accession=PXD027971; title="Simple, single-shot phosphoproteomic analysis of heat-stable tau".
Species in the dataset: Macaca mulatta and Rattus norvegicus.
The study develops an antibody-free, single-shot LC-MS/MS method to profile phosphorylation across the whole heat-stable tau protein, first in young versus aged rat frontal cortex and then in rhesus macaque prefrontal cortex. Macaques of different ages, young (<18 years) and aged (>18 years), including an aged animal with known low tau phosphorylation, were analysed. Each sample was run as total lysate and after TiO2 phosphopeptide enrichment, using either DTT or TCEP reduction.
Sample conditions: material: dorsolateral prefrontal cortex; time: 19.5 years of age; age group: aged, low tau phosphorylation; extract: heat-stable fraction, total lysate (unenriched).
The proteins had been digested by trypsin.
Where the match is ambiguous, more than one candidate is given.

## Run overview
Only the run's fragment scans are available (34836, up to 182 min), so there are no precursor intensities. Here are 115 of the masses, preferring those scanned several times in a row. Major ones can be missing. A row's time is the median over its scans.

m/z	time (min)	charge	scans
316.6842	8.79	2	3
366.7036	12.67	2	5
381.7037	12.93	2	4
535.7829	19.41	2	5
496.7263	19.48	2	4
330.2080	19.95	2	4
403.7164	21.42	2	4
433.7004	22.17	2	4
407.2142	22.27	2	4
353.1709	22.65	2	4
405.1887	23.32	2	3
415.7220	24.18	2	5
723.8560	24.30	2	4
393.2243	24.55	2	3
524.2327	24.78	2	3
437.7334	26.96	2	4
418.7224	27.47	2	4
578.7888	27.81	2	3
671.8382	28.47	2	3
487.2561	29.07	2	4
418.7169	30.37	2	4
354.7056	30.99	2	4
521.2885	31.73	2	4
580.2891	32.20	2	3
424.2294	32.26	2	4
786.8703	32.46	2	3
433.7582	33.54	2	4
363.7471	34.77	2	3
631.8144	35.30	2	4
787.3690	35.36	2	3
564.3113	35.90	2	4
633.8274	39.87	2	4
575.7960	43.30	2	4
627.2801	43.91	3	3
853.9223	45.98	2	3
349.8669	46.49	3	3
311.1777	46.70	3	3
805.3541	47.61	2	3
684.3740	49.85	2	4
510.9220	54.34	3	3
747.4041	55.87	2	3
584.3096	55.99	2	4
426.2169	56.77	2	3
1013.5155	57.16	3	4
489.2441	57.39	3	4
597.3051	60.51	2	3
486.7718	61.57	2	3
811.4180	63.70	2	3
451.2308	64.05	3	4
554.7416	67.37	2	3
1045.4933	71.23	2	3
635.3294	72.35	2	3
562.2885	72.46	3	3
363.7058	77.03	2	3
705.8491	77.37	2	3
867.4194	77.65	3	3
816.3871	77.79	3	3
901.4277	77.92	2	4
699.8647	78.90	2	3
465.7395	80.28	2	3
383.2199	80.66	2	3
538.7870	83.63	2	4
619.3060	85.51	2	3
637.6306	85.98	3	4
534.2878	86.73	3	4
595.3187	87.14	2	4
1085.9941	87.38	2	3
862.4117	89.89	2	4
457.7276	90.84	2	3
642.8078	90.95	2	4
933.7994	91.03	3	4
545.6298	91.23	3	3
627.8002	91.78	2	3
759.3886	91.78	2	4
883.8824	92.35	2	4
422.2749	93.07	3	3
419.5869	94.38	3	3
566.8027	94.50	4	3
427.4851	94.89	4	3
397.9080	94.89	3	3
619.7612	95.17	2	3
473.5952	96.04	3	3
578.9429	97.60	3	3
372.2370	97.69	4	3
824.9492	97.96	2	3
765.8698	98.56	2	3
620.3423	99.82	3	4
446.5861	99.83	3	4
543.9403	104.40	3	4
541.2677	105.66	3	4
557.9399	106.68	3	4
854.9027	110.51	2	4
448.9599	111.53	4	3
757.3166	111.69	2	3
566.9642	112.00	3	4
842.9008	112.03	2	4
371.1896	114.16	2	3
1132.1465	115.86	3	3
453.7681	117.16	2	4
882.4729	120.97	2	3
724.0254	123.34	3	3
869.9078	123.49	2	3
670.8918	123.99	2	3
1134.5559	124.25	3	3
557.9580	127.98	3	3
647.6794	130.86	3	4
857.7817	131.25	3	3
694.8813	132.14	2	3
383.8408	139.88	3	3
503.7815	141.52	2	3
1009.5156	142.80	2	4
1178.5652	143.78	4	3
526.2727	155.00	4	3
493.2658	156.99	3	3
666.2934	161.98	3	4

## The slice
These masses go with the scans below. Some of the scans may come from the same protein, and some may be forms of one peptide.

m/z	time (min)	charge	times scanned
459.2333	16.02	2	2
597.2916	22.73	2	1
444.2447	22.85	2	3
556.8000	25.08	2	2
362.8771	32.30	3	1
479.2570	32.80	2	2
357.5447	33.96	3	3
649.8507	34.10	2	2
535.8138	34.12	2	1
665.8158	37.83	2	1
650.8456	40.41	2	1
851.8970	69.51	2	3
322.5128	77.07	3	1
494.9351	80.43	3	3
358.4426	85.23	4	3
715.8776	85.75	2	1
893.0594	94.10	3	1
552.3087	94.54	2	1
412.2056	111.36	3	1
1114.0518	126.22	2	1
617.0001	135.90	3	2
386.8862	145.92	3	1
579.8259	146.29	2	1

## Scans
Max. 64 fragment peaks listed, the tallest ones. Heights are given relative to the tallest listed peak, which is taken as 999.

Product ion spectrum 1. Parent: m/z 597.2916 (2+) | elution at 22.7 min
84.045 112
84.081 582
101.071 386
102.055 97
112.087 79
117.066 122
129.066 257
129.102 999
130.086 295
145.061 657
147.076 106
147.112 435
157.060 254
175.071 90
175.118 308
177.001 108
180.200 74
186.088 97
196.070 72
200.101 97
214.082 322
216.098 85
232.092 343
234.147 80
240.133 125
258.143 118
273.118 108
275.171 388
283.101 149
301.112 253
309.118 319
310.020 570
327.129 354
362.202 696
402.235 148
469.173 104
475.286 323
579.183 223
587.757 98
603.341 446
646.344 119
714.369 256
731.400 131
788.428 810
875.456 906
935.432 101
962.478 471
Ions assigned:
  147.112 y1 +K
  275.171 y3 +GA
  362.202 y4 +S
  475.286 y5 +I
  603.341 y6 +Q
  731.400 y7 +Q
  788.428 y8 +G
  875.456 y9 +S
  145.061 b2 +SG
  232.092 b3 +S
  129.102 y1-H2O
  130.086 y1-NH3
  258.143 y3-NH3
  214.082 b3-H2O
  301.112 b4-H2O
  117.066 a2
  129.066 int GA
  147.076 int SS-CO
  157.060 int SS-H2O
  175.071 int SS
  186.088 int GQ
  216.098 int SGA
  273.118 int SGQ
  84.045 immonium Q-NH3
  84.081 immonium K-NH3
  101.071 immonium Q
Top candidate: SGSSSGQQISGAK - 99%

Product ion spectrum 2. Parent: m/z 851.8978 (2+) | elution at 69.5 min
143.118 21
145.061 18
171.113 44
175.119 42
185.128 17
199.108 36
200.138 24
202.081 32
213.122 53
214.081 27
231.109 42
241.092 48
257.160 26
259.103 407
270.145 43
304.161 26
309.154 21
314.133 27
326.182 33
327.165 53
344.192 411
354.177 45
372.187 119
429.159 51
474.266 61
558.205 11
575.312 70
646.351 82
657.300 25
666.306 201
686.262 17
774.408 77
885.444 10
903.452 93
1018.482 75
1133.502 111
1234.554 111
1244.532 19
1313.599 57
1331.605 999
Ions assigned:
  175.119 y1 +R
  304.161 y2 +E
  474.266 y4 +GL
  575.312 y5 +T
  646.351 y6 +A
  774.408 y7 +Q
  903.452 y8 +E
  1018.482 y9 +D
  1133.502 y10 +D
  1234.554 y11 +T
  1331.605 y12 +P
  666.306 y12²⁺
  145.061 b2 +SG
  202.081 b3 +G
  259.103 b4 +G
  372.187 b5 +I
  885.444 y8-H2O
  1313.599 y12-H2O
  657.300 y12-H2O²⁺
  241.092 b4-H2O
  354.177 b5-H2O
  231.109 a4
  344.192 a5
  143.118 int GI-CO
  171.113 int GI
  199.108 int PT
  314.133 int PTD
  429.159 int PTDD
  558.205 int PTDDE
  686.262 int PTDDEQ
Top candidate: SGGGIPTDDEQATGLER - 99%

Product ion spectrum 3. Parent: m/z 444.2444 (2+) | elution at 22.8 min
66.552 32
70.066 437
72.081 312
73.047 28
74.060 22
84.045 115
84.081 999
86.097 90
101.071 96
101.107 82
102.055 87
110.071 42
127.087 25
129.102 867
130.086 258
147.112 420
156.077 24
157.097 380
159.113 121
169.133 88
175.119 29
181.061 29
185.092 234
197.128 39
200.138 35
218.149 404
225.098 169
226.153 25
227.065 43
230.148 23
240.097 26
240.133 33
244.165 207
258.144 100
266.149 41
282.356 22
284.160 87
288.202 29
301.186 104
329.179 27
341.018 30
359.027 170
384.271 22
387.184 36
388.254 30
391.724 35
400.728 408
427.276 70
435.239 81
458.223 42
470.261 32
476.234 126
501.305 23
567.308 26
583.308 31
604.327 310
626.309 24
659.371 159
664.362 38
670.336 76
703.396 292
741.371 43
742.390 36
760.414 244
Ions assigned:
  147.112 y1 +K
  218.149 y2 +A
  476.234 y4 +EE
  604.327 y5 +K
  703.396 y6 +V
  400.728 y7²⁺ +P
  185.092 b2 +SP
  284.160 b3 +V
  670.336 b6 +KEE
  741.371 b7 +A
  129.102 y1-H2O
  130.086 y1-NH3
  200.138 y2-H2O
  329.179 y3-H2O
  458.223 y4-H2O
  391.724 y7-H2O²⁺
  266.149 b3-H2O
  157.097 a2
  435.239 prec-H2O²⁺
  169.133 int PV-CO
  197.128 int PV
  230.148 int KE-CO
  240.133 int KE-H2O
  258.144 int KE
  387.184 int KEE
  583.308 int PVKEE
  70.066 immonium P
  72.081 immonium V
  84.045 immonium E-H2O
  84.081 immonium K-NH3
  101.107 immonium K
  102.055 immonium E
Top candidate: SPVKEEAK - 99%

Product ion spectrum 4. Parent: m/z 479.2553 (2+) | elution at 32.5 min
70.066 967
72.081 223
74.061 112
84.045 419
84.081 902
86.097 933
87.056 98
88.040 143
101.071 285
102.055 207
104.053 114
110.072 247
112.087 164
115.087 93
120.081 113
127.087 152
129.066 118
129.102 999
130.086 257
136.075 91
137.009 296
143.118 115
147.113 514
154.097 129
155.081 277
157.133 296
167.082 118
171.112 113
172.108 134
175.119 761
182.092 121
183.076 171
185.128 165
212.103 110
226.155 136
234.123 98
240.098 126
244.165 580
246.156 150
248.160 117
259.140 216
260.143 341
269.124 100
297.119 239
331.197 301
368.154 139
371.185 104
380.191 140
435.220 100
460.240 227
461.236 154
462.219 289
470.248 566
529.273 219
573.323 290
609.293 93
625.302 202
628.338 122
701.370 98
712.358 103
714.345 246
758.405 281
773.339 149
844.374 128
Ions assigned:
  147.113 y1 +K
  244.165 y2 +P
  331.197 y3 +S
  460.240 y4 +E
  573.323 y5 +I
  758.405 y8 +GGA
  714.345 b8
  129.102 y1-H2O
  130.086 y1-NH3
  226.155 y2-H2O
  182.092 b2-H2O
  183.076 b2-NH3
  240.098 b3-NH3
  297.119 b4-NH3
  368.154 b5-NH3
  609.293 b7-H2O
  101.071 a1
  172.108 a2
  470.248 prec-H2O²⁺
  129.066 int AG
  157.133 int AI-CO
  185.128 int AI
  70.066 immonium P
  84.045 immonium E-H2O
  84.081 immonium K-NH3
  86.097 immonium L/I
  102.055 immonium E
Top candidate: QAGGAIESPK - 99%

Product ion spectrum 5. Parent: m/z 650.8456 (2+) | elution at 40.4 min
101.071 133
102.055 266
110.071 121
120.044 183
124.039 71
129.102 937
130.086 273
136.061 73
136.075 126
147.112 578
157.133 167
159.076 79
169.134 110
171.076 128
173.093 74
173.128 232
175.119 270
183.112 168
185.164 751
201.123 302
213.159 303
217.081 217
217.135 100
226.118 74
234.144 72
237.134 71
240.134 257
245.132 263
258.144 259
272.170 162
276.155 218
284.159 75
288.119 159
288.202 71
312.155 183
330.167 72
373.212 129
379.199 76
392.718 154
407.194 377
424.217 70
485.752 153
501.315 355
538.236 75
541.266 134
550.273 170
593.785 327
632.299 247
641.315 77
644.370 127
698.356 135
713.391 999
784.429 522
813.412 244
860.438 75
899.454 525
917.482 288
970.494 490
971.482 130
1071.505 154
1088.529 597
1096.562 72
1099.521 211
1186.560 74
Ions assigned:
  147.112 y1 +K
  644.370 y5
  860.438 y7 +SE
  1088.529 y10 +GNG
  213.159 b2 +IV
  129.102 y1-H2O
  130.086 y1-NH3
  258.144 y2-NH3
  899.454 y8-H2O
  1071.505 y10-NH3
  424.217 b5-NH3
  185.164 a2
  101.071 immonium Q
  102.055 immonium E
Top candidate: IVGNGSEQQLQK - 85%

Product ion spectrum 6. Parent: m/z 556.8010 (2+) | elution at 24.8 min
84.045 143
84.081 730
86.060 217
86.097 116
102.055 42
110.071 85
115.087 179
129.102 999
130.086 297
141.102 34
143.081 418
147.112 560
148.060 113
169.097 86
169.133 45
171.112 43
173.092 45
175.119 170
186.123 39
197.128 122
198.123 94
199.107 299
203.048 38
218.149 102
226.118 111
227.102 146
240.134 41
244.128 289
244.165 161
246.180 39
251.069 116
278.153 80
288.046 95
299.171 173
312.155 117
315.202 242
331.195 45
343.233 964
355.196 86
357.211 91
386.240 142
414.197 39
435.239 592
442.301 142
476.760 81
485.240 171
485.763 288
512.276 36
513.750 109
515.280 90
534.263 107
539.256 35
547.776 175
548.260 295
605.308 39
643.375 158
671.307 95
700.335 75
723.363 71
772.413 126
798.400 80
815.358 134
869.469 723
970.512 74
Ions assigned:
  147.112 y1 +K
  218.149 y2 +A
  315.202 y3 +P
  386.240 y4 +A
  515.280 y5 +E
  643.375 y6 +K
  772.413 y7 +E
  869.469 y8 +P
  435.239 y8²⁺
  970.512 y9 +T
  485.763 y9²⁺
  143.081 b2 +AA
  244.128 b3 +T
  798.400 b8
  129.102 y1-H2O
  130.086 y1-NH3
  476.760 y9-H2O²⁺
  512.276 y10-H2O²⁺
  226.118 b3-H2O
  115.087 a2
  240.134 int APA
  355.196 int PEK
  84.045 immonium E-H2O
  84.081 immonium K-NH3
  102.055 immonium E
Top candidate: AATPEKEAPAK - 99%

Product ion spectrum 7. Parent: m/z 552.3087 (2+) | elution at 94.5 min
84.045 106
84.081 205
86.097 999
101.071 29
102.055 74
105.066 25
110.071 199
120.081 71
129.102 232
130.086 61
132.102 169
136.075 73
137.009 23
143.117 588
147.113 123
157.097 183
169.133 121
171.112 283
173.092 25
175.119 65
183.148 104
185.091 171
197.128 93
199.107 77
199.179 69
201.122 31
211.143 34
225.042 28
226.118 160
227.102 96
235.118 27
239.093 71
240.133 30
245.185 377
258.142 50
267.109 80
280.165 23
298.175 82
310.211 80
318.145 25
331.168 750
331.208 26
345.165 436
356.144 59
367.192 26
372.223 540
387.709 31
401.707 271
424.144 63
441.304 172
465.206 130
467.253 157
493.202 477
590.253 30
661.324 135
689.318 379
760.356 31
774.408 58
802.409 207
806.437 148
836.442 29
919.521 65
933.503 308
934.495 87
Ions assigned:
  147.113 y1 +K
  372.223 y3 +PQ
  806.437 y7
  919.521 y8 +L
  185.091 b2 +SP
  298.175 b3 +L
  129.102 y1-H2O
  130.086 y1-NH3
  258.142 y2-NH3
  280.165 b3-H2O
  157.097 a2
  84.045 immonium Q-NH3
  84.081 immonium K-NH3
  86.097 immonium L/I
  101.071 immonium Q
  120.081 immonium F
Top candidate: SPLSTFVPQK - 90%

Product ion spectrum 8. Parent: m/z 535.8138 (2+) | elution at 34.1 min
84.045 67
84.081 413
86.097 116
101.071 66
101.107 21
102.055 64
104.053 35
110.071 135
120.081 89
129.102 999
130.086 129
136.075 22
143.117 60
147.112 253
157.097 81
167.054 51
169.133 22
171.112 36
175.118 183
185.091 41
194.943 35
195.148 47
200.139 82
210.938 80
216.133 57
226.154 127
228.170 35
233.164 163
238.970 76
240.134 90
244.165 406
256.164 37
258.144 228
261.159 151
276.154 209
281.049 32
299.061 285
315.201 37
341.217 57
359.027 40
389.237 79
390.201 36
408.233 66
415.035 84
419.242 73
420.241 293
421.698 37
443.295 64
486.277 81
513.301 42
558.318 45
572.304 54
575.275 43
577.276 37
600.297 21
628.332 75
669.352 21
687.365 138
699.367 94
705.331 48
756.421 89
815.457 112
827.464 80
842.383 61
Ions assigned:
  147.112 y1 +K
  244.165 y2 +P
  443.295 y4 +AK
  558.318 y5 +D
  687.365 y6 +E
  815.457 y7 +K
  408.233 y7²⁺
  486.277 y9²⁺ +GV
  157.097 b2 +VG
  256.164 b3 +V
  513.301 b5 +KE
  628.332 b6 +D
  699.367 b7 +A
  827.464 b8 +K
  130.086 y1-NH3
  226.154 y2-H2O
  669.352 y6-H2O
  129.102 a2
  228.170 a3
  84.045 immonium E-H2O
  84.081 immonium K-NH3
  101.107 immonium K
  102.055 immonium E
Top candidate: VGVKEDAKPK - 99%

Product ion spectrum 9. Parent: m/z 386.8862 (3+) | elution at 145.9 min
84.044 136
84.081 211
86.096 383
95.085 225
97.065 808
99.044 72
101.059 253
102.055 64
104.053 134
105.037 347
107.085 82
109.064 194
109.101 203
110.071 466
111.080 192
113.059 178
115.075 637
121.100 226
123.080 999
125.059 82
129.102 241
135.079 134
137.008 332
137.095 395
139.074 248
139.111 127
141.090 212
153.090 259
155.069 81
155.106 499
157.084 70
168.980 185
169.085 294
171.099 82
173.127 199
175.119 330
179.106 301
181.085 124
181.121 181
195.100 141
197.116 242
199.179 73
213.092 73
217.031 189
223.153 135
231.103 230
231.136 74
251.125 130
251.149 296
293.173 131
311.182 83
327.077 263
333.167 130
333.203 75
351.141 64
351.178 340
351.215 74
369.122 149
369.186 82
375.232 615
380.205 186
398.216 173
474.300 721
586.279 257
Ions assigned:
  175.119 y1 +R
  375.232 y3 +SL
  474.300 y4 +V
  251.149 b2 +HL
  398.216 b3 +F
  586.279 b5 +MG
  380.205 b3-H2O
  223.153 a2
  86.096 immonium L/I
  104.053 immonium M
  110.071 immonium H
Top candidate: HLFMGVVSLR - 99%

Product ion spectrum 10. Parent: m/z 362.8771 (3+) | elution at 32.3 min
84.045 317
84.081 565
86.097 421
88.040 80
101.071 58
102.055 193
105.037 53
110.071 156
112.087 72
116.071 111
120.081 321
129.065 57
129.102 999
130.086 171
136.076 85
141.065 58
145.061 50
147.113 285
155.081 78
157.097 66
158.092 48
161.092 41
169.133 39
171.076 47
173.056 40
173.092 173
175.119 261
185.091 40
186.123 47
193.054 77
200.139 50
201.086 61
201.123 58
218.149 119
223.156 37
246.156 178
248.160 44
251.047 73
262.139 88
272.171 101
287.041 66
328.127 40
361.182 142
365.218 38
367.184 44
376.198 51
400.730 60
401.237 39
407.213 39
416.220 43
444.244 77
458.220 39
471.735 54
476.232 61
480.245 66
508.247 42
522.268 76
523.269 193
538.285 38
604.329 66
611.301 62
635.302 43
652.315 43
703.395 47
Compared with scan 3, this peptide measures about 199.14 Da heavier. Recurring here: that scan's y1, y2, y4, y5, y6 and y7²⁺.
Ions assigned:
  147.113 y1 +K
  218.149 y2 +A
  476.232 y4 +EE
  604.329 y5 +K
  703.395 y6 +V
  400.730 y7²⁺ +P
  444.244 y8²⁺ +S
  200.139 b2 +AK
  129.102 y1-H2O
  130.086 y1-NH3
  201.123 y2-NH3
  458.220 y4-H2O
  84.045 immonium E-H2O
  84.081 immonium K-NH3
  102.055 immonium E
Top candidate: AKSPVKEEAK - 90%

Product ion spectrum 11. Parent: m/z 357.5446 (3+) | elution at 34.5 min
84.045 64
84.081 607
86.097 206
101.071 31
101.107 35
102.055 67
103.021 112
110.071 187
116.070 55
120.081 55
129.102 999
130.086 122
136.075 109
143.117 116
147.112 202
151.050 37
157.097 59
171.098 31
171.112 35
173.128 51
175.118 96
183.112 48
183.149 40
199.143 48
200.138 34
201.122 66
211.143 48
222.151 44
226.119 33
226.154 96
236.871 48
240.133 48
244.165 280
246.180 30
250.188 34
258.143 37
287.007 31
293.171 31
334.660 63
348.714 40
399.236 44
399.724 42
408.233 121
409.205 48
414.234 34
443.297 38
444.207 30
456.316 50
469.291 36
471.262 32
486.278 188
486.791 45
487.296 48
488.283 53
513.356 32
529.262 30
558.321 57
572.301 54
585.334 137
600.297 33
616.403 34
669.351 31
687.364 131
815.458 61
The same neutral mass as scan 8, in a different charge state and at about the same time. Shared peaks include scan 8's y1, y2, y4, y5, y6, y7, y7²⁺ and y9²⁺.
Ions assigned:
  147.112 y1 +K
  244.165 y2 +P
  443.297 y4 +AK
  222.151 y4²⁺
  558.321 y5 +D
  687.364 y6 +E
  815.458 y7 +K
  408.233 y7²⁺
  486.278 y9²⁺ +GV
  157.097 b2 +VG
  414.234 b8²⁺
  130.086 y1-NH3
  226.154 y2-H2O
  669.351 y6-H2O
  399.724 y7-NH3²⁺
  129.102 a2
  200.138 int AK
  240.133 int KE-H2O
  258.143 int KE
  444.207 int KEDA
  84.045 immonium E-H2O
  84.081 immonium K-NH3
  101.107 immonium K
  102.055 immonium E
Top candidate: VGVKEDAKPK - 99%

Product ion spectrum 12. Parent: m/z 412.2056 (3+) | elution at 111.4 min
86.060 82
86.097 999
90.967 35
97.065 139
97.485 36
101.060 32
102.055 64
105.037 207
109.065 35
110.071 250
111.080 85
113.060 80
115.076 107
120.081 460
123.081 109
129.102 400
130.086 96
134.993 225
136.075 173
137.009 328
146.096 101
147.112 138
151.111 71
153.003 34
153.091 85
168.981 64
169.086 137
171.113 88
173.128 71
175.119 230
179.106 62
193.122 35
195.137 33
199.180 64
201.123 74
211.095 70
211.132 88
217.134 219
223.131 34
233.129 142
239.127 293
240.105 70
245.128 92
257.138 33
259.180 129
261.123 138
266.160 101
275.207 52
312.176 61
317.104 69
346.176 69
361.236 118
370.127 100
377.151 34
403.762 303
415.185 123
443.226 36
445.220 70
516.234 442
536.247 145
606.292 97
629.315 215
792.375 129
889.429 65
Ions assigned:
  175.119 y1 +R
  606.292 y6
  415.185 b5
  516.234 b6 +T
  629.315 b7 +L
  889.429 y9-H2O
  445.220 y9-H2O²⁺
  86.097 immonium L/I
Top candidate: QAAGSTLGTASDR - 35%

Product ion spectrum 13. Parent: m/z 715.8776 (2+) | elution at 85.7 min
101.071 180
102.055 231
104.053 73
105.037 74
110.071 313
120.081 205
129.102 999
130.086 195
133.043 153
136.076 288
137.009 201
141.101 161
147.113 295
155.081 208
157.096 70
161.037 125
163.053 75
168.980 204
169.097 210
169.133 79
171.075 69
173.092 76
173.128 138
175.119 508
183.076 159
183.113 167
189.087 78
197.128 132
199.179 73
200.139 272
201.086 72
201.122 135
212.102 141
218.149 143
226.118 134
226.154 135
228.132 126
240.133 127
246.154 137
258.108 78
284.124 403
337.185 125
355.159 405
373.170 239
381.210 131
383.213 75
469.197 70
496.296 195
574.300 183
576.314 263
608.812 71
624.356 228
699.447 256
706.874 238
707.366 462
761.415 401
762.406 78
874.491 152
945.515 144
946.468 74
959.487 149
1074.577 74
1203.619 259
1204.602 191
Ions assigned:
  175.119 y1 +R
  246.154 y2 +A
  383.213 y3 +H
  496.296 y4 +L
  624.356 y5 +Q
  761.415 y6 +H
  381.210 y6²⁺
  874.491 y7 +L
  1074.577 y9 +EA
  1203.619 y10 +E
  228.132 b2 +QV
  469.197 b4-NH3
  101.071 a1
  200.139 a2
  706.874 prec-H2O²⁺
  707.366 prec-NH3²⁺
  102.055 immonium E
  110.071 immonium H
Top candidate: QVEEALHQLHAR - 99%

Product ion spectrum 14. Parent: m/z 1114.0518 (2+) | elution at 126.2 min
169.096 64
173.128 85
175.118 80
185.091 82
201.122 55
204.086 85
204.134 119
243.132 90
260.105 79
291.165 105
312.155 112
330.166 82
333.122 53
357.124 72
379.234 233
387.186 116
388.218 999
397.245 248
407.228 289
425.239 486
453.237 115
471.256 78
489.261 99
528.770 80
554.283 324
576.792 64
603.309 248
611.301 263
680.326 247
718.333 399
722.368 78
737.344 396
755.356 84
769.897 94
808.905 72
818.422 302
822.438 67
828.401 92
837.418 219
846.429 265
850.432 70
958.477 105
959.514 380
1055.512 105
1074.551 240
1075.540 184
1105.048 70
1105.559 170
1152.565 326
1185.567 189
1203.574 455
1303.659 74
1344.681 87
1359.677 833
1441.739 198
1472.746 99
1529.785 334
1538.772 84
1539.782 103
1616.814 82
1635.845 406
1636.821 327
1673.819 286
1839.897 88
Ions assigned:
  204.134 y2 +GK
  291.165 y3 +S
  388.218 y4 +P
  489.261 y5 +T
  603.309 y6 +N
  718.333 y7 +D
  846.429 y8 +K
  959.514 y9 +L
  1074.551 y10 +D
  1203.574 y11 +E
  1359.677 y13 +GV
  1472.746 y14 +L
  1529.785 y15 +G
  1616.814 y16 +S
  808.905 y16²⁺
  1673.819 y17 +G
  837.418 y17²⁺
  958.477 y19²⁺ +LE
  312.155 b3 +[Gln->pyro-Glu]-QLS
  425.239 b4 +L
  554.283 b5 +E
  611.301 b6 +G
  755.356 b8 +SG
  1839.897 b18
  471.256 y5-H2O
  1185.567 y11-H2O
  828.401 y17-H2O²⁺
  407.228 b4-H2O
  680.326 b7-H2O
  737.344 b8-H2O
  850.432 b9-H2O
  397.245 a4
  1105.048 prec-H2O²⁺
  1105.559 prec-NH3²⁺
  173.128 int LS-CO
  185.091 int PS
  201.122 int LS
  243.132 int LE
  330.166 int SLE
  387.186 int SLEG
Top candidate: [Gln->pyro-Glu]-QLSLEGSGLGVEDLKDNTPSGK - 90%

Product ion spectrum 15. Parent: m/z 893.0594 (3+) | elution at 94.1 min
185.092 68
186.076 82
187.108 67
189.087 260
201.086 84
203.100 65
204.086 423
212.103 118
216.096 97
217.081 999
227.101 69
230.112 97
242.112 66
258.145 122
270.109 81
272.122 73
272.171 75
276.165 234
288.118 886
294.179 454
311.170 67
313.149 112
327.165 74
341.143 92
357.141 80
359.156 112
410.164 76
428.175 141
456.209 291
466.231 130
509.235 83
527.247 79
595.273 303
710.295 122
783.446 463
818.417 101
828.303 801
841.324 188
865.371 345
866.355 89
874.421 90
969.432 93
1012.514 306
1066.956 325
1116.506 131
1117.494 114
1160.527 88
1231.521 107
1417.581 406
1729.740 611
Ions assigned:
  294.179 y2 +FK
  466.231 y4 +GN[Deamidated]
  595.273 y5 +E
  710.295 y6 +D
  841.324 y7 +M
  969.432 y8 +K
  1116.506 y9 +F
  1231.521 y10 +D
  1417.581 y12 +GE
  1729.740 y15 +PSQ
  865.371 y15²⁺
  1066.956 y19²⁺
  217.081 b2 +SE
  288.118 b3 +A
  359.156 b4 +A
  270.109 b3-H2O
  341.143 b4-H2O
  428.175 b5-H2O
  527.247 b6-H2O
  189.087 a2
  185.092 int PS
  187.108 int SV
  201.086 int EA
  203.100 int TT
  212.103 int NP
  216.096 int TN
  230.112 int AAS
  258.145 int ASV
  272.122 int EAA
  313.149 int TNP
Top candidate: SEAASVSTTNPSQGEDFKMDEGN[Deamidated]FK - 98%

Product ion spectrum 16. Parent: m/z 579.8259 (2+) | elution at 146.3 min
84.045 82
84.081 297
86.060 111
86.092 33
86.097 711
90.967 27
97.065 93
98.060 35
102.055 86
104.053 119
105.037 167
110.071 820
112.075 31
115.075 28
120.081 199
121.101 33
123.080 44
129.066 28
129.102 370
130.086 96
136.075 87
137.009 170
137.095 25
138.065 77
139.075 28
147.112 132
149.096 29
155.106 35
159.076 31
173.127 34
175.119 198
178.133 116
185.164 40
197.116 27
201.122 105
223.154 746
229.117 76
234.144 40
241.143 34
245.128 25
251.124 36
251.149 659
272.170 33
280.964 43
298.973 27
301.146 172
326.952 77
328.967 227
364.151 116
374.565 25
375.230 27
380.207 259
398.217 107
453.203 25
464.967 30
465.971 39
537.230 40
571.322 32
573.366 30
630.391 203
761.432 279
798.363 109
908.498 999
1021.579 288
Same neutral mass as scan 9, in a different charge state and at about the same time. The peaks in common include that scan's b2, b3, y1 and y3.
Ions assigned:
  175.119 y1 +R
  375.230 y3 +SL
  573.366 y5 +VV
  630.391 y6 +G
  761.432 y7 +M
  908.498 y8 +F
  1021.579 y9 +L
  251.149 b2 +HL
  398.217 b3 +F
  380.207 b3-H2O
  223.154 a2
  173.127 int SL-CO
  201.122 int SL
  86.097 immonium L/I
  104.053 immonium M
  110.071 immonium H
  120.081 immonium F
Top candidate: HLFMGVVSLR - 99%

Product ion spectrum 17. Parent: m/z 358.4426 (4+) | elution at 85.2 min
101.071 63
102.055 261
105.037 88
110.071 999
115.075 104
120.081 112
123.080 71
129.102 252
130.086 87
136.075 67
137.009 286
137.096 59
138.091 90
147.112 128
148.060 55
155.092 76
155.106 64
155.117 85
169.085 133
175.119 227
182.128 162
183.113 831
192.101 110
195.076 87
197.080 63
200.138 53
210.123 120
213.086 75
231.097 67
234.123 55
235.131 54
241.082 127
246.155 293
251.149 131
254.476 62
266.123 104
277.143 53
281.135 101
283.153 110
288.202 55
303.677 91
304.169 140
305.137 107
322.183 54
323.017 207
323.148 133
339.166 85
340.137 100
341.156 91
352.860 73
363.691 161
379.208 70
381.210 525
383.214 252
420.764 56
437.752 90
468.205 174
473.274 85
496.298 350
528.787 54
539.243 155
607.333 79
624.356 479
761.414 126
The same neutral mass as scan 13, in a different charge state. Shared peaks include that scan's y1, y2, y3, y4, y5, y6 and y6²⁺.
Ions assigned:
  175.119 y1 +R
  246.155 y2 +A
  383.214 y3 +H
  496.298 y4 +L
  624.356 y5 +Q
  761.414 y6 +H
  381.210 y6²⁺
  254.476 y6³⁺
  437.752 y7²⁺ +L
  473.274 y8²⁺ +A
  607.333 y5-NH3
  304.169 y5-NH3²⁺
  528.787 y9-H2O²⁺
  210.123 b2-H2O
  339.166 b3-H2O
  468.205 b4-H2O
  539.243 b5-H2O
  101.071 a1
  200.138 a2
  251.149 int LH
  266.123 int HQ
  379.208 int LHQ
  102.055 immonium E
  110.071 immonium H
Top candidate: QVEEALHQLHAR - 99%

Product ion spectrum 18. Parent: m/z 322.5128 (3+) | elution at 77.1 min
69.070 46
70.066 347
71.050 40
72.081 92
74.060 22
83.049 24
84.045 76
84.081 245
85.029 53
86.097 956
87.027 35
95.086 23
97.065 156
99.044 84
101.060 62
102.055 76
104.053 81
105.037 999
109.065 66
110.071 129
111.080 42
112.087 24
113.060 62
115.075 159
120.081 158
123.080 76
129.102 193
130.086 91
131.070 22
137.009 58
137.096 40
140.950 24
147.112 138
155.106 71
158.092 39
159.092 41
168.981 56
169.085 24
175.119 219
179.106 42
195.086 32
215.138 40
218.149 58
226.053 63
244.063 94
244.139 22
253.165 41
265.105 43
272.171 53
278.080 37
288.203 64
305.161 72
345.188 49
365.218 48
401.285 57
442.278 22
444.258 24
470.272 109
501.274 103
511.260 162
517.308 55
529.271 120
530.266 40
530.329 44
Ions assigned:
  147.112 y1 +K
  74.060 y1²⁺
  218.149 y2 +A
  365.218 y3 +F
  470.272 b4
  129.102 y1-H2O
  130.086 y1-NH3
  253.165 b2-NH3
  442.278 a4
  84.045 immonium E-H2O
  84.081 immonium K-NH3
  86.097 immonium L/I
  102.055 immonium E
  104.053 immonium M
  112.087 immonium R-NH3
  120.081 immonium F
Top candidate: IRAEMFAK - 95%

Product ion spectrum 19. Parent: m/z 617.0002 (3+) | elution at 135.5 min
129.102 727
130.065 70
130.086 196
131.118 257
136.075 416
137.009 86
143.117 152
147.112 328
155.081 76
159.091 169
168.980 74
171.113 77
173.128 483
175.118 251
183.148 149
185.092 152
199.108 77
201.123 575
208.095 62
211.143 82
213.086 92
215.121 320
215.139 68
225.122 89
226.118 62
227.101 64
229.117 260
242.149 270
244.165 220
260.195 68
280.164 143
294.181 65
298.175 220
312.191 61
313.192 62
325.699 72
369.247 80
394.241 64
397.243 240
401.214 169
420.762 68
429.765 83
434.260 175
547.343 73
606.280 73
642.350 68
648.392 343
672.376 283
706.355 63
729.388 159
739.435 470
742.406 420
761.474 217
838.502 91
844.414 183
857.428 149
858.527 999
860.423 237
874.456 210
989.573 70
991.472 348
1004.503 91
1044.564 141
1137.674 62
Ions assigned:
  147.112 y1 +K
  260.195 y2 +L
  434.260 y4 +SS
  547.343 y5 +I
  648.392 y6 +T
  761.474 y7 +L
  858.527 y8 +P
  429.765 y8²⁺
  989.573 y9 +M
  242.149 b2 +LQ
  860.423 b8
  991.472 b9 +M
  129.102 y1-H2O
  130.086 y1-NH3
  420.762 y8-H2O²⁺
  225.122 b2-NH3
  294.181 int PLT-H2O
  312.191 int PLT
Top candidate: LQGGKDFNMPLTISSLK - 99%

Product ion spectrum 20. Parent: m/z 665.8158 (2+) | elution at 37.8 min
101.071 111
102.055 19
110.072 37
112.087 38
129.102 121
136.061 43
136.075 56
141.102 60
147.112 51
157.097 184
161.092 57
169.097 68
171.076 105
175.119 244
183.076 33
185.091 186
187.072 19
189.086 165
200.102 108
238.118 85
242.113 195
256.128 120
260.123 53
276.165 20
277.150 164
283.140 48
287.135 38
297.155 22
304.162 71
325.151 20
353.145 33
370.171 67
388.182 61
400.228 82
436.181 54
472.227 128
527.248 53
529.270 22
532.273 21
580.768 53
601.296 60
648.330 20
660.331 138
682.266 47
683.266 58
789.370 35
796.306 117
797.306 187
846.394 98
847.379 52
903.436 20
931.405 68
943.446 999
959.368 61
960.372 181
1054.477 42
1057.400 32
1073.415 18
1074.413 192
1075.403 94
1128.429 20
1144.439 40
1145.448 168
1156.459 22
Ions assigned:
  175.119 y1 +R
  304.162 y2 +E
  532.273 y4 +VE
  660.331 y6 +GA
  789.370 y7 +E
  846.394 y8 +G
  943.446 y9 +P
  472.227 y9²⁺
  189.086 b2 +TS
  260.123 b3 +A
  388.182 b4 +Q
  287.135 y2-NH3
  1054.477 y10-NH3
  527.248 y10-H2O²⁺
  171.076 b2-H2O
  242.113 b3-H2O
  370.171 b4-H2O
  161.092 a2
  187.072 int GE
  200.102 int AQ
  283.140 int QPG
  297.155 int AQP
  101.071 immonium Q
  102.055 immonium E
  112.087 immonium R-NH3
Top candidate: TSAQPGEGAVEER - 99%

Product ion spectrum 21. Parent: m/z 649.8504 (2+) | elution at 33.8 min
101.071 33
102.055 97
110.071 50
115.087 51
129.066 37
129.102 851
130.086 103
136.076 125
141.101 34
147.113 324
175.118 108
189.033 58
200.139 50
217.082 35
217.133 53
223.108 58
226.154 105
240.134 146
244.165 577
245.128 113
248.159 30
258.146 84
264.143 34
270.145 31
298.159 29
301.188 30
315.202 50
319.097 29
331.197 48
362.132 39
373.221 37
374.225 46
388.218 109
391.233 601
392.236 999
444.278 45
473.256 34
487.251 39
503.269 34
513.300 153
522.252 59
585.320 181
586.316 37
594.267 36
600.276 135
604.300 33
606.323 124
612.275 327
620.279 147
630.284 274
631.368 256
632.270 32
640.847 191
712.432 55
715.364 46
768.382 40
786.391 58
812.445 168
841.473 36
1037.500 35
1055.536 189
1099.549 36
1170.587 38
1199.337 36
Ions assigned:
  147.113 y1 +K
  244.165 y2 +P
  513.300 y5 +PAT
  712.432 y7 +KA
  841.473 y8 +E
  1099.549 y10 +EE
  1170.587 y11 +A
  200.139 b2 +KA
  715.364 b6
  786.391 b7 +A
  1055.536 b10 +PAT
  129.102 y1-H2O
  130.086 y1-NH3
  226.154 y2-H2O
  768.382 b7-H2O
  301.188 a3
  640.847 prec-H2O²⁺
  240.134 int APA
  270.145 int PAT
  102.055 immonium E
Top candidate: KAEEEKAPATPK - 98%

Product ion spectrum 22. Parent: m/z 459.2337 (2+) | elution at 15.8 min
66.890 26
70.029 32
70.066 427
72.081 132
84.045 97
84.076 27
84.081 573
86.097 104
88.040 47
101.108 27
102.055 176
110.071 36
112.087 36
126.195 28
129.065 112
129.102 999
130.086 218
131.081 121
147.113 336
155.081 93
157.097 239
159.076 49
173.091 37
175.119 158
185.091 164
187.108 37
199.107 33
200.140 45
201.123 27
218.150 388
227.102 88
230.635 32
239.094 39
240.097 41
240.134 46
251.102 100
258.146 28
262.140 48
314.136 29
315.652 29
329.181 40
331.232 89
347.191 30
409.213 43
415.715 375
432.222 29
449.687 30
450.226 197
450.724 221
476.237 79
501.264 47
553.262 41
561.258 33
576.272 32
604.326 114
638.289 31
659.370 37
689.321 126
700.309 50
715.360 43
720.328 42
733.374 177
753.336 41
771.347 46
Ions assigned:
  147.113 y1 +K
  218.150 y2 +A
  347.191 y3 +E
  476.237 y4 +E
  604.326 y5 +K
  733.374 y6 +E
  415.715 y7²⁺ +P
  185.091 b2 +SP
  314.136 b3 +E
  700.309 b6 +KEE
  771.347 b7 +A
  129.102 y1-H2O
  130.086 y1-NH3
  200.140 y2-H2O
  201.123 y2-NH3
  329.181 y3-H2O
  715.360 y6-H2O
  553.262 b5-H2O
  753.336 b7-H2O
  157.097 a2
  450.226 prec-H2O²⁺
  450.724 prec-NH3²⁺
  199.107 int PE-CO
  227.102 int PE
  240.134 int EK-H2O
  258.146 int EK
  70.066 immonium P
  84.045 immonium E-H2O
  84.081 immonium K-NH3
  101.108 immonium K
  102.055 immonium E
Top candidate: SPEKEEAK - 99%

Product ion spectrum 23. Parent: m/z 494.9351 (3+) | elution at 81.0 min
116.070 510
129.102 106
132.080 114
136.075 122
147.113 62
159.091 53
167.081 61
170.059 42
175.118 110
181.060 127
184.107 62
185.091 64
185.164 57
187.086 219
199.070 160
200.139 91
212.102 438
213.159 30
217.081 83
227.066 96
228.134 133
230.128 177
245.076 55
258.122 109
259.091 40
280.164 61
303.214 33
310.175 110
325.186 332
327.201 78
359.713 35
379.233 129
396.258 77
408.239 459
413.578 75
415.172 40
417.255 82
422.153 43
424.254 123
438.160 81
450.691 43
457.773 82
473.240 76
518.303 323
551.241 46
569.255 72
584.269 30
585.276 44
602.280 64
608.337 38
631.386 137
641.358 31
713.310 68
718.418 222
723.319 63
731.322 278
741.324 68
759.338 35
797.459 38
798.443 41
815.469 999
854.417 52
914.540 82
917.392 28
Ions assigned:
  175.118 y1 +R
  303.214 y2 +K
  417.255 y3 +N
  518.303 y4 +T
  631.386 y5 +I
  718.418 y6 +S
  359.713 y6²⁺
  815.469 y7 +P
  408.239 y7²⁺
  914.540 y8 +V
  457.773 y8²⁺
  413.578 y11³⁺ +PNL
  245.076 b2 +ED
  569.255 b5 +PNL
  797.459 y7-H2O
  798.443 y7-NH3
  227.066 b2-H2O
  438.160 b4-H2O
  551.241 b5-H2O
  217.081 a2
  325.186 int PNL
  327.201 int NLV
  424.254 int PNLV
  608.337 int PNLVPS
  641.358 int PSITNK
Top candidate: EDPNLVPSITNKR - 99%

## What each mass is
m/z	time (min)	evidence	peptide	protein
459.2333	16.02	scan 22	SPEKEEAK	NEFH
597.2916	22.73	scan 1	SGSSSGQQISGAK	CHCHD6
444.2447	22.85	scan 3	SPVKEEAK	NEFH
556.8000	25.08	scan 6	AATPEKEAPAK	NEFH
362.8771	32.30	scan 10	AKSPVKEEAK	NEFH
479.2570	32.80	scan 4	QAGGAIESPK	PCDH9
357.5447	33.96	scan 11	VGVKEDAKPK	NEFH
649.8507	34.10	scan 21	KAEEEKAPATPK	NEFH
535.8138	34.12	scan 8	VGVKEDAKPK	NEFH
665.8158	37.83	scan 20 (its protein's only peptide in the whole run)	TSAQPGEGAVEER	RIMS1 (rests on one peptide)
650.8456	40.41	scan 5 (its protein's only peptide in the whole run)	IVGNGSEQQLQK	RABGAP1 (rests on one peptide)
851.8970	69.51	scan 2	SGGGIPTDDEQATGLER	Cytochrome c oxidase subunit 5B, mitochondrial (A0A5F8A157)
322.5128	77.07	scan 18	IRAEMFAK	HEXIM1
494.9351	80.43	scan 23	EDPNLVPSITNKR	Cytochrome c oxidase subunit 5B, mitochondrial (A0A5F8A157)
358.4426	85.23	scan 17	QVEEALHQLHAR	PSMD9
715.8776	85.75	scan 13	QVEEALHQLHAR	PSMD9
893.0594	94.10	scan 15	SEAASVSTTNPSQGEDFKMDEGN[Deamidated]FK	NCAM1
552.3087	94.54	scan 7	SPLSTFVPQK	PCDH9
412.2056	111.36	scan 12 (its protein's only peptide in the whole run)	QAAGSTLGTASDR (only a guess)	Rpain, if the peptide is right (rests on one peptide)
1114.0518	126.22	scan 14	[Gln->pyro-Glu]-QLSLEGSGLGVEDLKDNTPSGK	SYNRG
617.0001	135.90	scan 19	LQGGKDFNMPLTISSLK	PDLIM5
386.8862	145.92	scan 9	HLFMGVVSLR	Alpha-2-HS-glycoprotein (G7MJ30)
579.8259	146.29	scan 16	HLFMGVVSLR	Alpha-2-HS-glycoprotein (G7MJ30)

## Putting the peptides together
- Scans 2 and 23: 2 peptides of Cytochrome c oxidase subunit 5B, mitochondrial (LOC707227, A0A5F8A157). These scans cover residues 86-102 and 128-140 of its 182 residues.
- Scans 3, 6, 8, 10, 11, 21 and 22: 6 peptides of Neurofilament heavy polypeptide (NEFH, A0A5F7ZGF5). These scans cover residues 516-525, 532-539, 837-848 and 898-918 of its 1017 residues.
- Scans 4 and 7: 2 peptides of Protocadherin 9 (PCDH9, F6WDU9). These scans cover residues 1156-1165 and 1224-1233 of its 1237 residues.